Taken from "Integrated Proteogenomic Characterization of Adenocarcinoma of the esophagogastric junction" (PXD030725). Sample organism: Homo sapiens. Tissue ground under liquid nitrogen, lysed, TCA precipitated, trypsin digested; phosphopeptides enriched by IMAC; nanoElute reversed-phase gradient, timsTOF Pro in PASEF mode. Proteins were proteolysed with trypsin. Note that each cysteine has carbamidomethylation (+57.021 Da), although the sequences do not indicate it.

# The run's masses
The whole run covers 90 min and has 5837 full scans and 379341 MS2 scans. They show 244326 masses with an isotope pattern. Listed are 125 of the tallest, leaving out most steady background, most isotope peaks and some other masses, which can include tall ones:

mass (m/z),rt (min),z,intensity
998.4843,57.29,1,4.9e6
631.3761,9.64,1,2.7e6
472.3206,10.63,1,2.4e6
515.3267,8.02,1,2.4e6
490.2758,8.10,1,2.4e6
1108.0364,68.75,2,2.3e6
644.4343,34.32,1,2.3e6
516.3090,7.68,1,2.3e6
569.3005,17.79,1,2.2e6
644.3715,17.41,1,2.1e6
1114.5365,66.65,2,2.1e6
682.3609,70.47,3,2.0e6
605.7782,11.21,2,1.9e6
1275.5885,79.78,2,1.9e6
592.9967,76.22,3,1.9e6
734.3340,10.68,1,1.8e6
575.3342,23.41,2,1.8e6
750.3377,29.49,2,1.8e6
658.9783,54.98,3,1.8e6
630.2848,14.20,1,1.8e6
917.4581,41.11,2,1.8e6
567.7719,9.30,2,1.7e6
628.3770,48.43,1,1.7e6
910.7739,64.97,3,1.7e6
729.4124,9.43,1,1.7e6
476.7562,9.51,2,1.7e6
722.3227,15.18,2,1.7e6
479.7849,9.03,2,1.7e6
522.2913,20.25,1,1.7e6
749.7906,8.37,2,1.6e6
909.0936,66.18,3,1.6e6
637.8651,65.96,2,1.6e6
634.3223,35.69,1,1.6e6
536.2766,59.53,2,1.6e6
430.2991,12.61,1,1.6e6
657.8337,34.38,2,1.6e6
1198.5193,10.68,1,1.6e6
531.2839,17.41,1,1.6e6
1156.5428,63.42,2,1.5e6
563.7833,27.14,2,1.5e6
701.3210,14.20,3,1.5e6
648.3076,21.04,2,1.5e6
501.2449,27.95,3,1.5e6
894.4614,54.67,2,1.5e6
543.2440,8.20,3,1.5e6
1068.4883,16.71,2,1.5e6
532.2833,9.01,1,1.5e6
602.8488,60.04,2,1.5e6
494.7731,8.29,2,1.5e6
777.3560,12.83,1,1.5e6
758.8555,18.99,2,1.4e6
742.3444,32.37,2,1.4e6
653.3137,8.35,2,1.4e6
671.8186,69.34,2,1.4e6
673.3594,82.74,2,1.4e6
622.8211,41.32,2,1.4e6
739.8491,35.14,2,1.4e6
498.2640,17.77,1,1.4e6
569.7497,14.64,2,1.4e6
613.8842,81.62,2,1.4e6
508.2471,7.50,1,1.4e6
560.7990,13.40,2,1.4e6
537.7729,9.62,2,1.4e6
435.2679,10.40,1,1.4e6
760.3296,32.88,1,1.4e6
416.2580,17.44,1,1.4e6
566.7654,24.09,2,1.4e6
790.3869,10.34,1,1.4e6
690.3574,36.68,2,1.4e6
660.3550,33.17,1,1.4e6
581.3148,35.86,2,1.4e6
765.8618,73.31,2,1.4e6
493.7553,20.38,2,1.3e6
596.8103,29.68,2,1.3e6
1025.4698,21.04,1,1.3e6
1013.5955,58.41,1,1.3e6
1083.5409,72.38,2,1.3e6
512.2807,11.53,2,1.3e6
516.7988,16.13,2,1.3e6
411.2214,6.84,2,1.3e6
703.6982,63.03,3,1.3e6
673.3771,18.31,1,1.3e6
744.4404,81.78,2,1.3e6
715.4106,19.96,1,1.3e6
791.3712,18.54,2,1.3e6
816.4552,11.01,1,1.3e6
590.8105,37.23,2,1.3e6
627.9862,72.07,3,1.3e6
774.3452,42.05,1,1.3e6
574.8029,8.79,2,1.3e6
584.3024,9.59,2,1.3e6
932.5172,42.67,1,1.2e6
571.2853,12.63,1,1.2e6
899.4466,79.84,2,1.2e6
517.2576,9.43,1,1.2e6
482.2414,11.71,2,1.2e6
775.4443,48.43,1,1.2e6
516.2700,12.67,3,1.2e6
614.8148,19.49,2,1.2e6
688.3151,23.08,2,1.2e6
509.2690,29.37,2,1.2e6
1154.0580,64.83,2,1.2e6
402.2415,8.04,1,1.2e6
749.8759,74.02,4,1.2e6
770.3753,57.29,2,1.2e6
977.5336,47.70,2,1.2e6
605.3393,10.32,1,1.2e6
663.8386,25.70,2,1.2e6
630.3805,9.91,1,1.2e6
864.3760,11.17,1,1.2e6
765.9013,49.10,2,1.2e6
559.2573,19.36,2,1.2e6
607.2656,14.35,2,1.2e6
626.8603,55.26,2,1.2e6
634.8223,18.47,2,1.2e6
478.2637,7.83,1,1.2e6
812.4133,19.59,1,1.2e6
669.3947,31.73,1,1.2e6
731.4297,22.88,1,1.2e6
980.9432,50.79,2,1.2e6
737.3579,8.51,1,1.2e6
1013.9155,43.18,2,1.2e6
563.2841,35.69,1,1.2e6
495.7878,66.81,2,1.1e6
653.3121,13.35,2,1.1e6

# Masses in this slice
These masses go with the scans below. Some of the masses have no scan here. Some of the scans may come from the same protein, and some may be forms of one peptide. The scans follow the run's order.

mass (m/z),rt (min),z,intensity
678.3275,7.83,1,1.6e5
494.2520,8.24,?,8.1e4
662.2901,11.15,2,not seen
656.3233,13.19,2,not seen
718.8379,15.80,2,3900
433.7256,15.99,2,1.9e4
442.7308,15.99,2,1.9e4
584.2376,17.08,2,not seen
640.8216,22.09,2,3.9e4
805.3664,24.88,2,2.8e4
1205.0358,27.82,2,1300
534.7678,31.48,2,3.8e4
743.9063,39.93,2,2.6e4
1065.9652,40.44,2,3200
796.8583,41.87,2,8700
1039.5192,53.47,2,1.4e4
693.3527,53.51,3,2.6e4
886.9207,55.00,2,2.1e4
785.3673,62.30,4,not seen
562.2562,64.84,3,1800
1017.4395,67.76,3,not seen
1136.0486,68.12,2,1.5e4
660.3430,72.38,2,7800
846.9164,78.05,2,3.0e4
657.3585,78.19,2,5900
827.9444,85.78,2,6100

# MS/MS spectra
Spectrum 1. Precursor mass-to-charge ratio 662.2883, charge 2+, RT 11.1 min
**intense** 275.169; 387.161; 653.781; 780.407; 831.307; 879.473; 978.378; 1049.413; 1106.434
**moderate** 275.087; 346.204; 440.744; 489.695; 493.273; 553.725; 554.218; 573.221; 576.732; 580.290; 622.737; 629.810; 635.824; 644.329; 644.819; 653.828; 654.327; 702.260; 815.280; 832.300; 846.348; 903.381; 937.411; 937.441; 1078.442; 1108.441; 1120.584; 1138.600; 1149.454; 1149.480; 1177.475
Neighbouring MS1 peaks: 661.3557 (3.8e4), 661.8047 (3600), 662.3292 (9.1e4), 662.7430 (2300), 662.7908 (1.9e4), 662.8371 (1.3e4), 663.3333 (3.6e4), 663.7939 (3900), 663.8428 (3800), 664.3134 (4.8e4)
Sequences that fit:
1. RDDGEEEFAGAK, confident, 99%
Peak labels:
b(7)+	831.307
b(8)+	978.378
b(10)+	1106.434
b(9)+	1049.413
p-NH3++	653.781
y(3)+	275.169
b(3)+	387.161
b(11)+	1177.475
b(5)+	573.221
b(10)++	553.725
y(4)+	346.204
b(6)+	702.260
b(8)++	489.695
y(5)+	493.273
y(9)+	937.441
y(11)-H2O+	1149.480
a(10)+	1078.442

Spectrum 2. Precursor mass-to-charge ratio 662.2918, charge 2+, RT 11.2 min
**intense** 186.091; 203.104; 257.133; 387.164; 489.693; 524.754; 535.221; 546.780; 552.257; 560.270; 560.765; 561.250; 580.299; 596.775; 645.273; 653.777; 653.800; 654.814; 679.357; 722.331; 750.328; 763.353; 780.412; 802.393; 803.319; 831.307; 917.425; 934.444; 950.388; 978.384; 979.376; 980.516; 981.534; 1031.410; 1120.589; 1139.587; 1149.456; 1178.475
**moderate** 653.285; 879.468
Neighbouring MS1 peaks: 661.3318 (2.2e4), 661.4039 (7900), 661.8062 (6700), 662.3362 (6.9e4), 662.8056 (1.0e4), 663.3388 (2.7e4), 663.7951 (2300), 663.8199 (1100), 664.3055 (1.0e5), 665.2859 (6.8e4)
The same neutral mass and time as scan 1, whose b(3)+, b(7)+, b(8)+ and b(8)++ are here too. So it is probably the same peptide, though this scan can't settle it alone.
Sequences that fit: unknown

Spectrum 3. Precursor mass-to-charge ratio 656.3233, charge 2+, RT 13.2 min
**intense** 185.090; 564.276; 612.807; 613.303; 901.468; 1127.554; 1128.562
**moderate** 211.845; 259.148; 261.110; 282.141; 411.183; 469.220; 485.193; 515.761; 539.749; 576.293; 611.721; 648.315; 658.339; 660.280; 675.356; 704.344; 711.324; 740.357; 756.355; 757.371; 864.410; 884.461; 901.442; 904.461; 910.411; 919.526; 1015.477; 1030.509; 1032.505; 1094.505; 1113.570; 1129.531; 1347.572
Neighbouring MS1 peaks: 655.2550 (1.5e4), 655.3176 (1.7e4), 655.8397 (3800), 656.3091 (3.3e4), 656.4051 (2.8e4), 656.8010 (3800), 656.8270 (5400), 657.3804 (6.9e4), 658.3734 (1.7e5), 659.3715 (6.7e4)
Sequences that fit:
1. SPPEPEKEEAAK, confident, 99%
Peak labels:
y(8)+	901.468
y(11)++ isotope	613.303
y(10)+	1127.554
y(11)++	612.807
y(10)++	564.276
b(2)+	185.090
y(6)-NH3+	658.339
y(9)++	515.761
b(4)+	411.183
b(3)+	282.141
y(9)+	1030.509
b(10)+	1094.505
y(6)+	675.356

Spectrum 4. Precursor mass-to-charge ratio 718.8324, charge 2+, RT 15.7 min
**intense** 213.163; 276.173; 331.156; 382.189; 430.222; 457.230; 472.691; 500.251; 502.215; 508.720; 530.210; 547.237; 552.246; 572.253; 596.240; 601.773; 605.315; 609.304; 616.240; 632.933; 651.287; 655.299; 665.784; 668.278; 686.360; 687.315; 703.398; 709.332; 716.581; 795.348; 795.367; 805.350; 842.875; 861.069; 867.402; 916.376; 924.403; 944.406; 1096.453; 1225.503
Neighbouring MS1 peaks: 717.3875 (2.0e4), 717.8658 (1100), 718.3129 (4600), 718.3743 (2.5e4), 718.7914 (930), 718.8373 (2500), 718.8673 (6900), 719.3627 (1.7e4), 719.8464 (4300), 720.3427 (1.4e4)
Sequences that fit:
1. LRDDGEEEFAGAK, tentative, 45%
Peak labels:
b(4)+	500.251
b(8)+	944.406

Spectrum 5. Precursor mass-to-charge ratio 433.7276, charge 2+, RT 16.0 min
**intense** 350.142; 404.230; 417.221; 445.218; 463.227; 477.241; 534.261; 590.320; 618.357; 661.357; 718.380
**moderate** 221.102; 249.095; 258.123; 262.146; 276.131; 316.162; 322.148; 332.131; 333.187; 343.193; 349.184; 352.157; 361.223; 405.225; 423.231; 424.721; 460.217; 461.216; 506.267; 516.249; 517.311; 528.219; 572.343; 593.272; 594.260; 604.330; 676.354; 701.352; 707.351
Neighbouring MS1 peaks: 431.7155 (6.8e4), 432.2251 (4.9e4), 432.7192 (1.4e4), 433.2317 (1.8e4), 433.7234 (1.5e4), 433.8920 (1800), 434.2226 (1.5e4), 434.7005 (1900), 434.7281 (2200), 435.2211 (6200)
Sequences that fit:
1. [Glu->pyro-Glu]-EHTLAWK, tentative, 50%
Peak labels:
b(5)+	534.261
b(3)+	350.142
b(4)+	463.227
b(4)-H2O+	445.218
y(3)+	404.230
y(5)+	618.357
y(2)+	333.187
b(5)-H2O+	516.249
a(5)+	506.267
a(2)+	221.102
b(2)+	249.095
internal HTLA	423.231
b(3)-H2O+	332.131
y(4)+	517.311
y(2)-NH3+	316.162
p-H2O++	424.721
a(3)+	322.148

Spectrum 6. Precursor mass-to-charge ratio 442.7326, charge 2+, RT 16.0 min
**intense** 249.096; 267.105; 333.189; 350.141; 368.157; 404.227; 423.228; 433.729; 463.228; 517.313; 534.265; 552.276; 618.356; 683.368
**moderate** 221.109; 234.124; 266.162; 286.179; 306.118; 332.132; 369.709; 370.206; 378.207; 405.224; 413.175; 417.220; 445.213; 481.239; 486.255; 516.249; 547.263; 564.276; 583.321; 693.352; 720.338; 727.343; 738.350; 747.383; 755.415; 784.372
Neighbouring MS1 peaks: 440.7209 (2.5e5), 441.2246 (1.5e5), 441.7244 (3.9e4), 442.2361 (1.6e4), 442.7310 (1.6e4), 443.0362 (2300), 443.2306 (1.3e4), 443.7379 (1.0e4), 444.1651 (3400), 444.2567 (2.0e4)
Sequences that fit:
1. EHTLAWK, confident, 99%
Peak labels:
y(5)+	618.356
b(5)-H2O+	534.265
b(3)-H2O+	350.141
y(3)+	404.227
y(2)+	333.189
b(4)-H2O+	463.228
b(5)+	552.276
b(2)+	267.105
p-H2O++	433.729
b(3)+	368.157
y(4)+	517.313
b(2)-H2O+	249.096
y(6)+	755.415
y(6)++	378.207
b(6)-H2O+	720.338
b(4)+	481.239
b(6)+	738.350

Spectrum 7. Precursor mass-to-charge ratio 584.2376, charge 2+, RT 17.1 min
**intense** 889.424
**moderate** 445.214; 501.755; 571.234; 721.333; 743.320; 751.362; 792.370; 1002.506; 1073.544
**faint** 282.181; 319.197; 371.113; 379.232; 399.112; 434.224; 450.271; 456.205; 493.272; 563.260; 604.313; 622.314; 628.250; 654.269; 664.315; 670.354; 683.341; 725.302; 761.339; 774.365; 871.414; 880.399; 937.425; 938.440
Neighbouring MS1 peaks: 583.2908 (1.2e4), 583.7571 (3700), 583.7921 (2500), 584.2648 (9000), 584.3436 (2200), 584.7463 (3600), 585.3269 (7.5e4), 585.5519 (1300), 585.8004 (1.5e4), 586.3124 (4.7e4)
Sequences that fit:
1. DDGEEEFAGAK, fairly confident, 90%
Peak labels:
y(7)+	751.362
y(9)+	937.425
y(6)+	622.314
y(5)+	493.272
y(8)+	880.399
b(4)-H2O+	399.112
y(6)-H2O+	604.313

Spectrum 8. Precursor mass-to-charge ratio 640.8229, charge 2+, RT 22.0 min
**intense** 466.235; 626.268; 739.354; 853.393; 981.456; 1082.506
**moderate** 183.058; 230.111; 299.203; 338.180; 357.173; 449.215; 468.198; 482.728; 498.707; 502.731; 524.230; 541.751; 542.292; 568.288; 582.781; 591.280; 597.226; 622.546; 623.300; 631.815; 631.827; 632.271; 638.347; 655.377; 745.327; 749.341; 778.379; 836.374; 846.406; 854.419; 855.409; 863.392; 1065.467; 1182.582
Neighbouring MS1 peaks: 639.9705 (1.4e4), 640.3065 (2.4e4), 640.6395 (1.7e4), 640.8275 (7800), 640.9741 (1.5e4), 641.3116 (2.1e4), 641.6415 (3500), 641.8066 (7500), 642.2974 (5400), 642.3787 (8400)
Sequences that fit:
1. VVTQNICQYR, confident, 99%
Peak labels:
y(6)+	853.393
y(8)+	1082.506
y(4)+	626.268
y(5)+	739.354
y(7)+	981.456
y(3)+	466.235
y(8)++	541.751
p-H2O++	631.815
internal TQ	230.111
y(8)-NH3+	1065.467
y(9)-NH3++	582.781
y(2)+	338.180
b(6)-NH3+	638.347
b(6)+	655.377
y(3)-NH3+	449.215
b(5)+	542.292
y(6)-NH3+	836.374
y(9)++	591.280

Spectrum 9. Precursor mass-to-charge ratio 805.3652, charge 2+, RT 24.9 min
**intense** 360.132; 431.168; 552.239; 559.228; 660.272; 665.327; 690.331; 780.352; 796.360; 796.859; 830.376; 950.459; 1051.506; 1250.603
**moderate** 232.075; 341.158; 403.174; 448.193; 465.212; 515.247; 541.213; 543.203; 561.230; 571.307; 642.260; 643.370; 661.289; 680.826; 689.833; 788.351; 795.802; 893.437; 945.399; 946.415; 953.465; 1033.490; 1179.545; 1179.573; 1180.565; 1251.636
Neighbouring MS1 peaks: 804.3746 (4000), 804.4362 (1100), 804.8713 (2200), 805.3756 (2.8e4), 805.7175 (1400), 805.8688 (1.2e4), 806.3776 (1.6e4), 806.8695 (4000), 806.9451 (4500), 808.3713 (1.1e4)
Sequences that fit:
1. CAQAQTGIDLSGCTK, confident, 99%
Peak labels:
p-NH3++	796.859
y(10)+	1051.506
y(9)+	950.459
y(7)+	780.352
b(3)+	360.132
y(5)+	552.239
b(4)+	431.168
b(6)+	660.272
y(12)+	1250.603
b(5)+	559.228
p-H2O++	796.360
b(8)+	830.376
y(6)+	665.327
y(13)++ isotope	690.331
y(11)+	1179.573
b(2)+	232.075
y(13)-H2O++	680.826
y(8)+	893.437
y(4)+	465.212
y(13)++	689.833
a(4)+	403.174
b(6)-H2O+	642.260
y(10)-H2O+	1033.490
b(9)+	945.399
b(5)-H2O+	541.213

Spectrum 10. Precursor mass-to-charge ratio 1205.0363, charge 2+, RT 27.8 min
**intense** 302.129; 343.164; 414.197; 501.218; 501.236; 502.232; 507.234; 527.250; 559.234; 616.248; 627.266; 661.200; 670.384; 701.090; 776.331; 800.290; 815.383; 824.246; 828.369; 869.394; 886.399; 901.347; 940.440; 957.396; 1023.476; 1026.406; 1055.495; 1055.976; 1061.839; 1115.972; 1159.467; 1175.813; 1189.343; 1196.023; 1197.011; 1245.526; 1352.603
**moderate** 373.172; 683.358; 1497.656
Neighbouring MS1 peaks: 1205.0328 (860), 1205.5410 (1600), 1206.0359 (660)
Sequences that fit:
1. AAEAAPPTQEAQGETEPTEQAPDA, fairly confident, 85%
Peak labels:
b(4)+	343.164
b(5)+	414.197
y(8)+	828.369
y(5)+	501.236
p-H2O++	1196.023
y(3)+	302.129
y(4)+	373.172

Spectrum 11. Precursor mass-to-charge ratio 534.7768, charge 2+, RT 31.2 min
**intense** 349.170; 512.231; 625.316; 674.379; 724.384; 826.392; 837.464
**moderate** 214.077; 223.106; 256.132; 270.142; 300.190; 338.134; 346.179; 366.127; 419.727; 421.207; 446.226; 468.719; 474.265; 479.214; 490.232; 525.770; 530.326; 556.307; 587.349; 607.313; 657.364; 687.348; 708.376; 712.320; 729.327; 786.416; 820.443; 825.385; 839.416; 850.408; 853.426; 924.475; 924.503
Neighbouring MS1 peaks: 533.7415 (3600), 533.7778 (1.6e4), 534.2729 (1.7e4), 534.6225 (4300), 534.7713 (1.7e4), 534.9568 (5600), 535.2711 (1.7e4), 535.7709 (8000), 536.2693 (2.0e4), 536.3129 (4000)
Sequences that fit:
1. GSSLVLYSDK, confident, 99%
Peak labels:
y(6)+	724.384
y(5)+	625.316
y(7)+	837.464
y(4)+	512.231
y(3)+	349.170
y(8)+	924.503
p-H2O++	525.770
internal LYSD	479.214
internal YSD	366.127
y(7)-NH3+	820.443
internal SLV	300.190

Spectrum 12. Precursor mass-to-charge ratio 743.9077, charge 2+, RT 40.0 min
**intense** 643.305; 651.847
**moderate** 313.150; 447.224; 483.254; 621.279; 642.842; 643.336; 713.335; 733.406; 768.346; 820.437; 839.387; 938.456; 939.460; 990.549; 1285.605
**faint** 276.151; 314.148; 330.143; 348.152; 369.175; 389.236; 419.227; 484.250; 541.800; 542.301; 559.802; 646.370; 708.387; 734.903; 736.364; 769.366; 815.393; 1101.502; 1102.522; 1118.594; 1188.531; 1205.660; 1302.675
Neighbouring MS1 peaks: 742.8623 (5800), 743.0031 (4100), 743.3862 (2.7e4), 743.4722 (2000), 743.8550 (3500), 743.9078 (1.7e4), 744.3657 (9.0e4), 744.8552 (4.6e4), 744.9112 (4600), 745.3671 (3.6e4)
Sequences that fit:
1. ALPSQGLSSSAVLEK, confident, 99%
Peak labels:
y(13)++	651.847
y(8)+	820.437
y(10)+	990.549
y(7)+	733.406
internal PSQGL	483.254
y(13)-NH3++	643.336
y(13)-H2O++	642.842
internal PSQ	313.150
y(11)+	1118.594
y(11)++	559.802
y(2)+	276.151
y(3)+	389.236
p-H2O++	734.903
y(6)+	646.370
y(14)++	708.387
y(13)+	1302.675

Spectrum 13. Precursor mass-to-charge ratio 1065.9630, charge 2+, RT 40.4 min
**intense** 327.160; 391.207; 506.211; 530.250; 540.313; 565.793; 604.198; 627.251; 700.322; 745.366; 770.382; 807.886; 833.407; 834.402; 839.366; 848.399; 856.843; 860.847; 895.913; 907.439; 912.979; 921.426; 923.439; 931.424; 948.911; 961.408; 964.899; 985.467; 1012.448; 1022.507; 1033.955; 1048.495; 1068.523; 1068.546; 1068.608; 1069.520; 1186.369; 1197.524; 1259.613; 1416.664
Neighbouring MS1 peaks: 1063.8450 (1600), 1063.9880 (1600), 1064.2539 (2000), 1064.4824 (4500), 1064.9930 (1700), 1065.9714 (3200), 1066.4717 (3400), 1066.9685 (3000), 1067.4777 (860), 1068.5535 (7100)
Sequences that fit:
1. SVASNQSEMEFSSLQDM[Oxidation]PK, fairly confident, 90%
Peak labels:
y(7)+	834.402
y(3)+	391.207
y(9)+ isotope	1069.520
b(4)-H2O+	327.160
y(9)+	1068.523
y(8)+	921.426
y(10)+	1197.524

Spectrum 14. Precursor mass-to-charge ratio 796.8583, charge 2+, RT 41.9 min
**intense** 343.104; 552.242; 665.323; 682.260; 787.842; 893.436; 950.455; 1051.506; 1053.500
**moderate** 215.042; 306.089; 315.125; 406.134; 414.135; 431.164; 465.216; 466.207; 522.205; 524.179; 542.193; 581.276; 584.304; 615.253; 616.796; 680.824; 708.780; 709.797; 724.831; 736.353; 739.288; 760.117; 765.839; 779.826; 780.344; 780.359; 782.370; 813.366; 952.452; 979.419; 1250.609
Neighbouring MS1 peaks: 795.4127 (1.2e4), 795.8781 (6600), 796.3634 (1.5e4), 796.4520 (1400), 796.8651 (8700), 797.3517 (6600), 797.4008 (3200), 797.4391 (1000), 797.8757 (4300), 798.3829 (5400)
Relative to scan 9, this peptide measures about 17.01 Da lighter. Recurring here: scan 9's y(4)+, y(5)+, y(6)+, y(7)+, y(8)+, y(9)+, y(10)+ and y(12)+. Shifted by that mass: that scan's b(8)+ to 813.366.
Sequences that fit:
1. CAQ[Ammonia-loss]AQTGIDLSGCTK, leaning, 70%
Peak labels:
y(9)+	950.455
b(3)+	343.104
y(10)+	1051.506
y(5)+	552.242
y(8)+	893.436
p-H2O++	787.842
b(7)-H2O+	682.260
y(6)+	665.323
b(5)+	542.193
b(8)+	813.366
y(12)-H2O++	616.796
y(7)+	780.359
internal SGCT	406.134
y(12)+	1250.609
y(11)-H2O++	581.276
y(4)+	465.216

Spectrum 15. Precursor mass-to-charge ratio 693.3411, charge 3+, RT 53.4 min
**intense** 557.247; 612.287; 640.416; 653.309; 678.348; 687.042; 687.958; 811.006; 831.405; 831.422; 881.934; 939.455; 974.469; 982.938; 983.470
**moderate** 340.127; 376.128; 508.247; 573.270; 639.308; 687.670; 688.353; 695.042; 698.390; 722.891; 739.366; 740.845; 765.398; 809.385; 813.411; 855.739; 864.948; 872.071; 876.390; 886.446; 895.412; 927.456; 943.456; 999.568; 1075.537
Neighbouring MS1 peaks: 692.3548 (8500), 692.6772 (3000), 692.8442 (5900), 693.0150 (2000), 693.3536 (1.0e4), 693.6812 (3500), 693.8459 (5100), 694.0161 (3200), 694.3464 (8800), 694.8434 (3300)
Sequences that fit:
1. ISN[Deamidated]TAISISDHTALAQFCK, confident, 98%
Peak labels:
y(17)++	939.455
y(16)++	881.934
y(15)++	831.422
y(5)+	653.309
y(18)-NH3++	974.469
b(7)+	688.353
y(13)++	739.366
p-NH3+++	687.670
y(11)++	639.308
b(17)++	886.446
y(9)+	1075.537
internal SDH	340.127

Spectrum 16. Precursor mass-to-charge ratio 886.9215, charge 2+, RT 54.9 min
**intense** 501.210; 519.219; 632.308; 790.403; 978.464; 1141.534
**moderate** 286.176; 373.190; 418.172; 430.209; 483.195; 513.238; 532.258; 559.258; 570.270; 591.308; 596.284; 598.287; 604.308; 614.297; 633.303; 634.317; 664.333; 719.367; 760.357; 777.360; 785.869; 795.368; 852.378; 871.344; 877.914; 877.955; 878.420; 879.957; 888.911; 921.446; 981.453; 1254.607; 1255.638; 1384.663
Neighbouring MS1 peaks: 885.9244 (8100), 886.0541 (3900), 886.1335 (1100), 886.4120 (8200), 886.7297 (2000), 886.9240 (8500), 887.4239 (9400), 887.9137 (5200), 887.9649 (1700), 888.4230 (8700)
Sequences that fit:
1. TTGMGAIYGMAQTTVDR, confident, 99%
Peak labels:
y(9)+	978.464
b(7)+	632.308
y(10)+	1141.534
y(7)+	790.403
b(6)+	519.219
b(6)-H2O+	501.210
y(8)+	921.446
a(7)+	604.308
y(6)+	719.367
b(7)-H2O+	614.297
y(5)+	591.308
y(15)++	785.869
b(8)-H2O+	777.360
b(8)+	795.368
p-H2O++ isotope	878.420
b(9)+	852.378
y(11)+	1254.607
internal MGAI	373.190
p-H2O++	877.914

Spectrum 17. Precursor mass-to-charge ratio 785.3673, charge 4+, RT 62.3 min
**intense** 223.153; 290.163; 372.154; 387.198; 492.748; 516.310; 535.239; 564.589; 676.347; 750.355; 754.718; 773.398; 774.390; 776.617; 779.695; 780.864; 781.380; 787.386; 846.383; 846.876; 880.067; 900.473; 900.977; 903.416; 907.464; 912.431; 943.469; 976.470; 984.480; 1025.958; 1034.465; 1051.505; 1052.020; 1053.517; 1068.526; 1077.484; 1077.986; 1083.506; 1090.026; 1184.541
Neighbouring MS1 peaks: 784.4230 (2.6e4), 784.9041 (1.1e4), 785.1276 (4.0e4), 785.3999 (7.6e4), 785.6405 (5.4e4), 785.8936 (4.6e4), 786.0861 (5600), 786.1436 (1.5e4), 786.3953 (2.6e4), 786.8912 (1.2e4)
Sequences that fit:
1. ESAEAFHN[Deamidated]LHPACVQLFDSPNPCIDIR, tentative, 55%
2. ESAEAFHNLHPACVQLFDSPNPCIDIR as its M+1 isotope, doubtful, 20%
3. ESAEAFHNLHPACVQ[Deamidated]LFDSPNPCIDIR, doubtful, 15%
Peak labels, taking the likeliest candidate:
y(8)++	492.748
b(19)++	1077.986
y(6)+	773.398
b(16)++	903.416
y(6)++	387.198
p-H2O++++	780.864
y(8)+	984.480
b(15)++	846.876
b(18)++	1034.465
y(4)+	516.310
y(9)-H2O+	1053.517
y(5)+	676.347
b(18)-NH3++	1025.958

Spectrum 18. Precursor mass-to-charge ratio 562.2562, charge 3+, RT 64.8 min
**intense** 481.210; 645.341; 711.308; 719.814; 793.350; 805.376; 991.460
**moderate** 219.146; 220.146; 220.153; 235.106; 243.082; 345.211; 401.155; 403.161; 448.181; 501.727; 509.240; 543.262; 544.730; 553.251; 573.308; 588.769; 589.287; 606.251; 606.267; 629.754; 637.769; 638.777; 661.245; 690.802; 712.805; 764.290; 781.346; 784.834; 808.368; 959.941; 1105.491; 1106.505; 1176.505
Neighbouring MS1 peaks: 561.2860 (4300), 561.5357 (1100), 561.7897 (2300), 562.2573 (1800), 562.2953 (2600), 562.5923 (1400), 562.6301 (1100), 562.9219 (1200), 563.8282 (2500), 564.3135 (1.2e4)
Sequences that fit:
1. VFFDANWCGYLHR, confident, 99%
Peak labels:
y(6)+	805.376
y(5)+	645.341
y(11)++	719.814
y(7)+	991.460
y(11)-NH3++	711.308
y(12)++	793.350
a(2)+	219.146
y(9)++	588.769
y(8)+	1105.491
y(12)-NH3++	784.834
b(4)+	509.240
y(8)-NH3++	544.730
y(8)++	553.251
internal FDAN	448.181
y(10)-NH3++	637.769

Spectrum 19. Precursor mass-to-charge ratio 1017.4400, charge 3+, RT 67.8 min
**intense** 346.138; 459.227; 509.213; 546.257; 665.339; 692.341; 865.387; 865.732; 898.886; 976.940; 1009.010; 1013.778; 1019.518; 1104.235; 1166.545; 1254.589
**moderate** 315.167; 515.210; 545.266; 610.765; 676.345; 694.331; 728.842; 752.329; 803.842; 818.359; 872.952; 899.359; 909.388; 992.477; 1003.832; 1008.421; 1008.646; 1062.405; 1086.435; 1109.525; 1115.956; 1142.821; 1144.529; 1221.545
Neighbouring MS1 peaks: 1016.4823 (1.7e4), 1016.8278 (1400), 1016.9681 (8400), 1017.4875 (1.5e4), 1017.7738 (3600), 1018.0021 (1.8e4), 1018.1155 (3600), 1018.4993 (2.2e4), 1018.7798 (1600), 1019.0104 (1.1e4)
Sequences that fit:
1. IACSLFN[Deamidated]GGPDSCGCVTSGGTESILMACK, tentative, 40%
2. IACSLFNGGPDSCGCVTSGGTESILMACK as its M+1 isotope, doubtful, 10%
Peak labels, taking the likeliest candidate:
y(4)+	509.213
b(6)+	692.341
y(11)+	1166.545
y(10)-H2O++	546.257
b(5)+	545.266
y(19)-NH3++	1008.421
y(10)+	1109.525

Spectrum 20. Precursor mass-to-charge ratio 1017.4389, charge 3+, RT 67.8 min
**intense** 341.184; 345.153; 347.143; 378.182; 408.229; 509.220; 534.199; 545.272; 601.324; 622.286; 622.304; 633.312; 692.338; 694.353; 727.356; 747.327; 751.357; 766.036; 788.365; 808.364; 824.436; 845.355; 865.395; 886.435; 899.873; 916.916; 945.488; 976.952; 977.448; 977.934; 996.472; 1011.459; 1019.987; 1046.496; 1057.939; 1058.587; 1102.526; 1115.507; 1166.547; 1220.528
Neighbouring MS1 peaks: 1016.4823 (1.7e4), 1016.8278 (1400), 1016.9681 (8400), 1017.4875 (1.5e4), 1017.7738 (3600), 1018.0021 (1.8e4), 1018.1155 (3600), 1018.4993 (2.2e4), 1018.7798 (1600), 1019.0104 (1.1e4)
Sequences that fit:
1. IACSLFN[Deamidated]GGPDSCGCVTSGGTESILMACK, leaning, 65%
2. IACSLFNGGPDSCGCVTSGGTESILMACK as its M+1 isotope, doubtful, 15%
Peak labels, taking the likeliest candidate:
b(6)+	692.338
y(4)+	509.220
y(11)+	1166.547
b(5)+	545.272
y(3)+	378.182
y(14)++	727.356
b(3)+	345.153
y(5)+	622.304
b(12)+	1220.528

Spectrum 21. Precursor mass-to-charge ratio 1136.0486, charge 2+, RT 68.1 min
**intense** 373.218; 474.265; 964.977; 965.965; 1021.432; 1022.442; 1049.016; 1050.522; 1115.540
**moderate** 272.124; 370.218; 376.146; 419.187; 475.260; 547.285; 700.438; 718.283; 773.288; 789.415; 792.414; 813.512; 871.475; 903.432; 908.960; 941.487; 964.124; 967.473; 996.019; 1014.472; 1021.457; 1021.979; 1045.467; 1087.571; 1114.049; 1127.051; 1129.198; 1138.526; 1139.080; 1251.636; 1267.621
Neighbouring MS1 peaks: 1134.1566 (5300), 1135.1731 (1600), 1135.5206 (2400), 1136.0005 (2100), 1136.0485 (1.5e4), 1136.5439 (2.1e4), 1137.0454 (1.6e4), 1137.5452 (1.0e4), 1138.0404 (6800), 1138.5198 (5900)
Sequences that fit:
1. SSPAPDGCGDQTLGDLLLTPTR, fairly confident, 90%
Peak labels:
y(20)++	1049.016
y(3)+	373.218
y(18)++	964.977
y(4)+	474.265
p-H2O++	1127.051
y(7)+	813.512
y(6)+	700.438
b(3)+	272.124

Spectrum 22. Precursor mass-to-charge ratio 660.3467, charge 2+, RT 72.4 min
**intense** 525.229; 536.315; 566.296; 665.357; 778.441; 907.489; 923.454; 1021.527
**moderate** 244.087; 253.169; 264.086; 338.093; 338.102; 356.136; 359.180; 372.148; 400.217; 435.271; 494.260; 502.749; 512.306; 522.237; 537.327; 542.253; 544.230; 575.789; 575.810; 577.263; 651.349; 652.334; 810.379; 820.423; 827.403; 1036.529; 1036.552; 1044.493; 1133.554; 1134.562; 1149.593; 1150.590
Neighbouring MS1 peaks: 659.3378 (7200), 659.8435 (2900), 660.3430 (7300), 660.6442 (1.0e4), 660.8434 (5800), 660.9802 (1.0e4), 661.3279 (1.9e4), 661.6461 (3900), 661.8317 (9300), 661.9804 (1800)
Sequences that fit:
1. GIQNEIETFLR, confident, 99%
Peak labels:
y(8)+	1021.527
y(5)+	665.357
y(6)+	778.441
y(7)+	907.489
y(4)+	536.315
y(9)-H2O++	566.296
b(5)-NH3+	525.229
internal QNE	372.148
y(3)+	435.271
b(5)+	542.253
p-H2O++	651.349
y(9)+	1149.593
y(8)-NH3++	502.749

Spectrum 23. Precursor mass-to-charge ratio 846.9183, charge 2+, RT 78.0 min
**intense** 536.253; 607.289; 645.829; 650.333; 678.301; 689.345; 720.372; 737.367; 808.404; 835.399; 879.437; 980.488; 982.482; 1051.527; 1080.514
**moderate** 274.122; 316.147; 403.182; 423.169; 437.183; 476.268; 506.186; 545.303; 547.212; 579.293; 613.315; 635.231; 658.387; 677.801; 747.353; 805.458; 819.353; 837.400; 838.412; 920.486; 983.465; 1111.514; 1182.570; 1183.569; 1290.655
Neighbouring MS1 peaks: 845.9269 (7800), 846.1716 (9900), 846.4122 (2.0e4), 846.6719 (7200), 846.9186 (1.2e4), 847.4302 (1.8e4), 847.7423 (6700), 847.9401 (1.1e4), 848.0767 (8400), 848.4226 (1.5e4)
Sequences that fit:
1. TVDSPICDFLELQR, confident, 99%
Peak labels:
y(10)++	645.829
y(8)+	1080.514
y(11)++	689.345
y(10)+	1290.655
b(3)+	316.147
y(5)+	658.387
y(4)+	545.303
p-NH3++	838.412
y(7)+	920.486
b(4)+	403.182
y(6)+	805.458
b(6)+	613.315

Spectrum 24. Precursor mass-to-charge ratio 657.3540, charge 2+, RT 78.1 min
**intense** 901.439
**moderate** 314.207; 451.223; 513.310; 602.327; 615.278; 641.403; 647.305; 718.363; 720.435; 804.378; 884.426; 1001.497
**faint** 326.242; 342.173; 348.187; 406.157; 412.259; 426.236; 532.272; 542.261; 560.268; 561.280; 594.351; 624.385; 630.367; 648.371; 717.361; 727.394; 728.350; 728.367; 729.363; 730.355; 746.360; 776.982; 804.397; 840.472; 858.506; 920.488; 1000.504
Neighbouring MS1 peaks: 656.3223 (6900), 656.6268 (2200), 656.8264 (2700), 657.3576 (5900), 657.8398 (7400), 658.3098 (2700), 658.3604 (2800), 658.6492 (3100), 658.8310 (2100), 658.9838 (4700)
Sequences that fit:
1. SLLVPSDFLSVH, confident, 99%
Peak labels:
y(8)+	901.439
b(3)+	314.207
internal PSDFLS	647.305
y(8)++	451.223
y(5)+	602.327
internal PSDFL	560.268
y(9)+	1000.504
y(3)+	342.173
internal LLV	326.242
y(6)+	717.361
y(7)+	804.397

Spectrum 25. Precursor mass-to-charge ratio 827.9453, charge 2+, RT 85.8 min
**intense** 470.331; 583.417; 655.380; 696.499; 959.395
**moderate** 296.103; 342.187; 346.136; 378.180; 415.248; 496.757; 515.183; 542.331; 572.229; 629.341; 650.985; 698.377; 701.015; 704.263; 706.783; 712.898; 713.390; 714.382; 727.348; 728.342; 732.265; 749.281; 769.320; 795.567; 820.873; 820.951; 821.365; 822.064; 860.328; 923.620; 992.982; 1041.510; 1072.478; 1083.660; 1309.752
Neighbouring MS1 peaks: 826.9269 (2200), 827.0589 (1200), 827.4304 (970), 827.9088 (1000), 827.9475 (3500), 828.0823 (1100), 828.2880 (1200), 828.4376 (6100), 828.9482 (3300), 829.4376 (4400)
Sequences that fit:
1. [Delta:H(2)C(2)]-FGDPECQVILPLLK, fairly confident, 90%
Peak labels:
y(11)++	655.380
y(4)+	470.331
b(8)+	959.395
y(5)+	583.417
y(6)+	696.499
b(5)+	572.229
b(9)+	1072.478
y(8)+	923.620
b(3)+	346.136
b(7)+	860.328
y(9)++	542.331
internal PECQVI	727.348
y(11)+	1309.752
y(7)+	795.567
y(12)++	712.898
b(6)+	732.265
y(9)+	1083.660

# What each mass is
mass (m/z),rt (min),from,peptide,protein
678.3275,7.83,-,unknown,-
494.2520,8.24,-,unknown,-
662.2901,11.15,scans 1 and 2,RDDGEEEFAGAK,CCAR2
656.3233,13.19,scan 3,SPPEPEKEEAAK,CCAR2
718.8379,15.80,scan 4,LRDDGEEEFAGAK (only a guess),"CCAR2, if the peptide is right"
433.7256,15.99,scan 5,[Glu->pyro-Glu]-EHTLAWK (only a guess),"GART, if the peptide is right"
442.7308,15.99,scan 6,EHTLAWK,GART
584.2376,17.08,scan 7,DDGEEEFAGAK,CCAR2
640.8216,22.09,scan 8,VVTQNICQYR,CCAR2
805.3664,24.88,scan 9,CAQAQTGIDLSGCTK,CCAR2
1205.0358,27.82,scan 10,AAEAAPPTQEAQGETEPTEQAPDA,CCAR2
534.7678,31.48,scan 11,GSSLVLYSDK,SGPL1
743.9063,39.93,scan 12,ALPSQGLSSSAVLEK,SGPL1
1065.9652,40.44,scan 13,SVASNQSEMEFSSLQDM[Oxidation]PK,CCAR2
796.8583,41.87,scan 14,CAQ[Ammonia-loss]AQTGIDLSGCTK (uncertain),"CCAR2, if the peptide is right"
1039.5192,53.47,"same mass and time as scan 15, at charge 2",ISN[Deamidated]TAISISDHTALAQFCK,GART
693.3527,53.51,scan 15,ISN[Deamidated]TAISISDHTALAQFCK,GART
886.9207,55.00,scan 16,TTGMGAIYGMAQTTVDR,SGPL1
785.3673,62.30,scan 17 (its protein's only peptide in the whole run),ESAEAFHN[Deamidated]LHPACVQLFDSPNPCIDIR (uncertain),LACC1 (rests on one peptide)
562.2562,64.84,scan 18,VFFDANWCGYLHR,CCAR2
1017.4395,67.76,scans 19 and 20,IACSLFN[Deamidated]GGPDSCGCVTSGGTESILMACK (uncertain),"SGPL1, if the peptide is right"
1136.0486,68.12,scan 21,SSPAPDGCGDQTLGDLLLTPTR,GART
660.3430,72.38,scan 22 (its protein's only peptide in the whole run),GIQNEIETFLR,LACC1 (rests on one peptide)
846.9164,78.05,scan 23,TVDSPICDFLELQR,CCAR2
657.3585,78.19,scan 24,SLLVPSDFLSVH,CCAR2
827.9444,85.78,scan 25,[Delta:H(2)C(2)]-FGDPECQVILPLLK,GART

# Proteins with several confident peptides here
- Scans 1, 3, 7, 8, 9, 10, 13, 18, 23 and 24: 10 peptides of Cell cycle and apoptosis regulator protein 2 (CCAR2, Q8N163). These scans cover residues 232-245, 249-260, 387-401, 447-470, 569-580, 656-667, 675-693, 710-722 and 748-757 of its 923 residues. Scans 4 and 14 may belong here too.
- Scans 6, 15, 21 and 25: 4 peptides of Trifunctional purine biosynthetic protein adenosine-3 (GART, P22102). These scans cover residues 14-20, 45-63, 293-306 and 639-660 of its 1010 residues. Scan 5 may belong here too.
- Scans 11, 12 and 16: 3 peptides of Sphingosine-1-phosphate lyase 1 (SGPL1, O95470). These scans cover residues 115-129, 360-369 and 519-535 of its 568 residues. Scans 19 and 20 may belong here too.
- Scans 17 and 22: 2 peptides of Purine nucleoside phosphorylase LACC1 (LACC1, Q8IV20). These scans cover residues 159-169 and 348-374 of its 430 residues.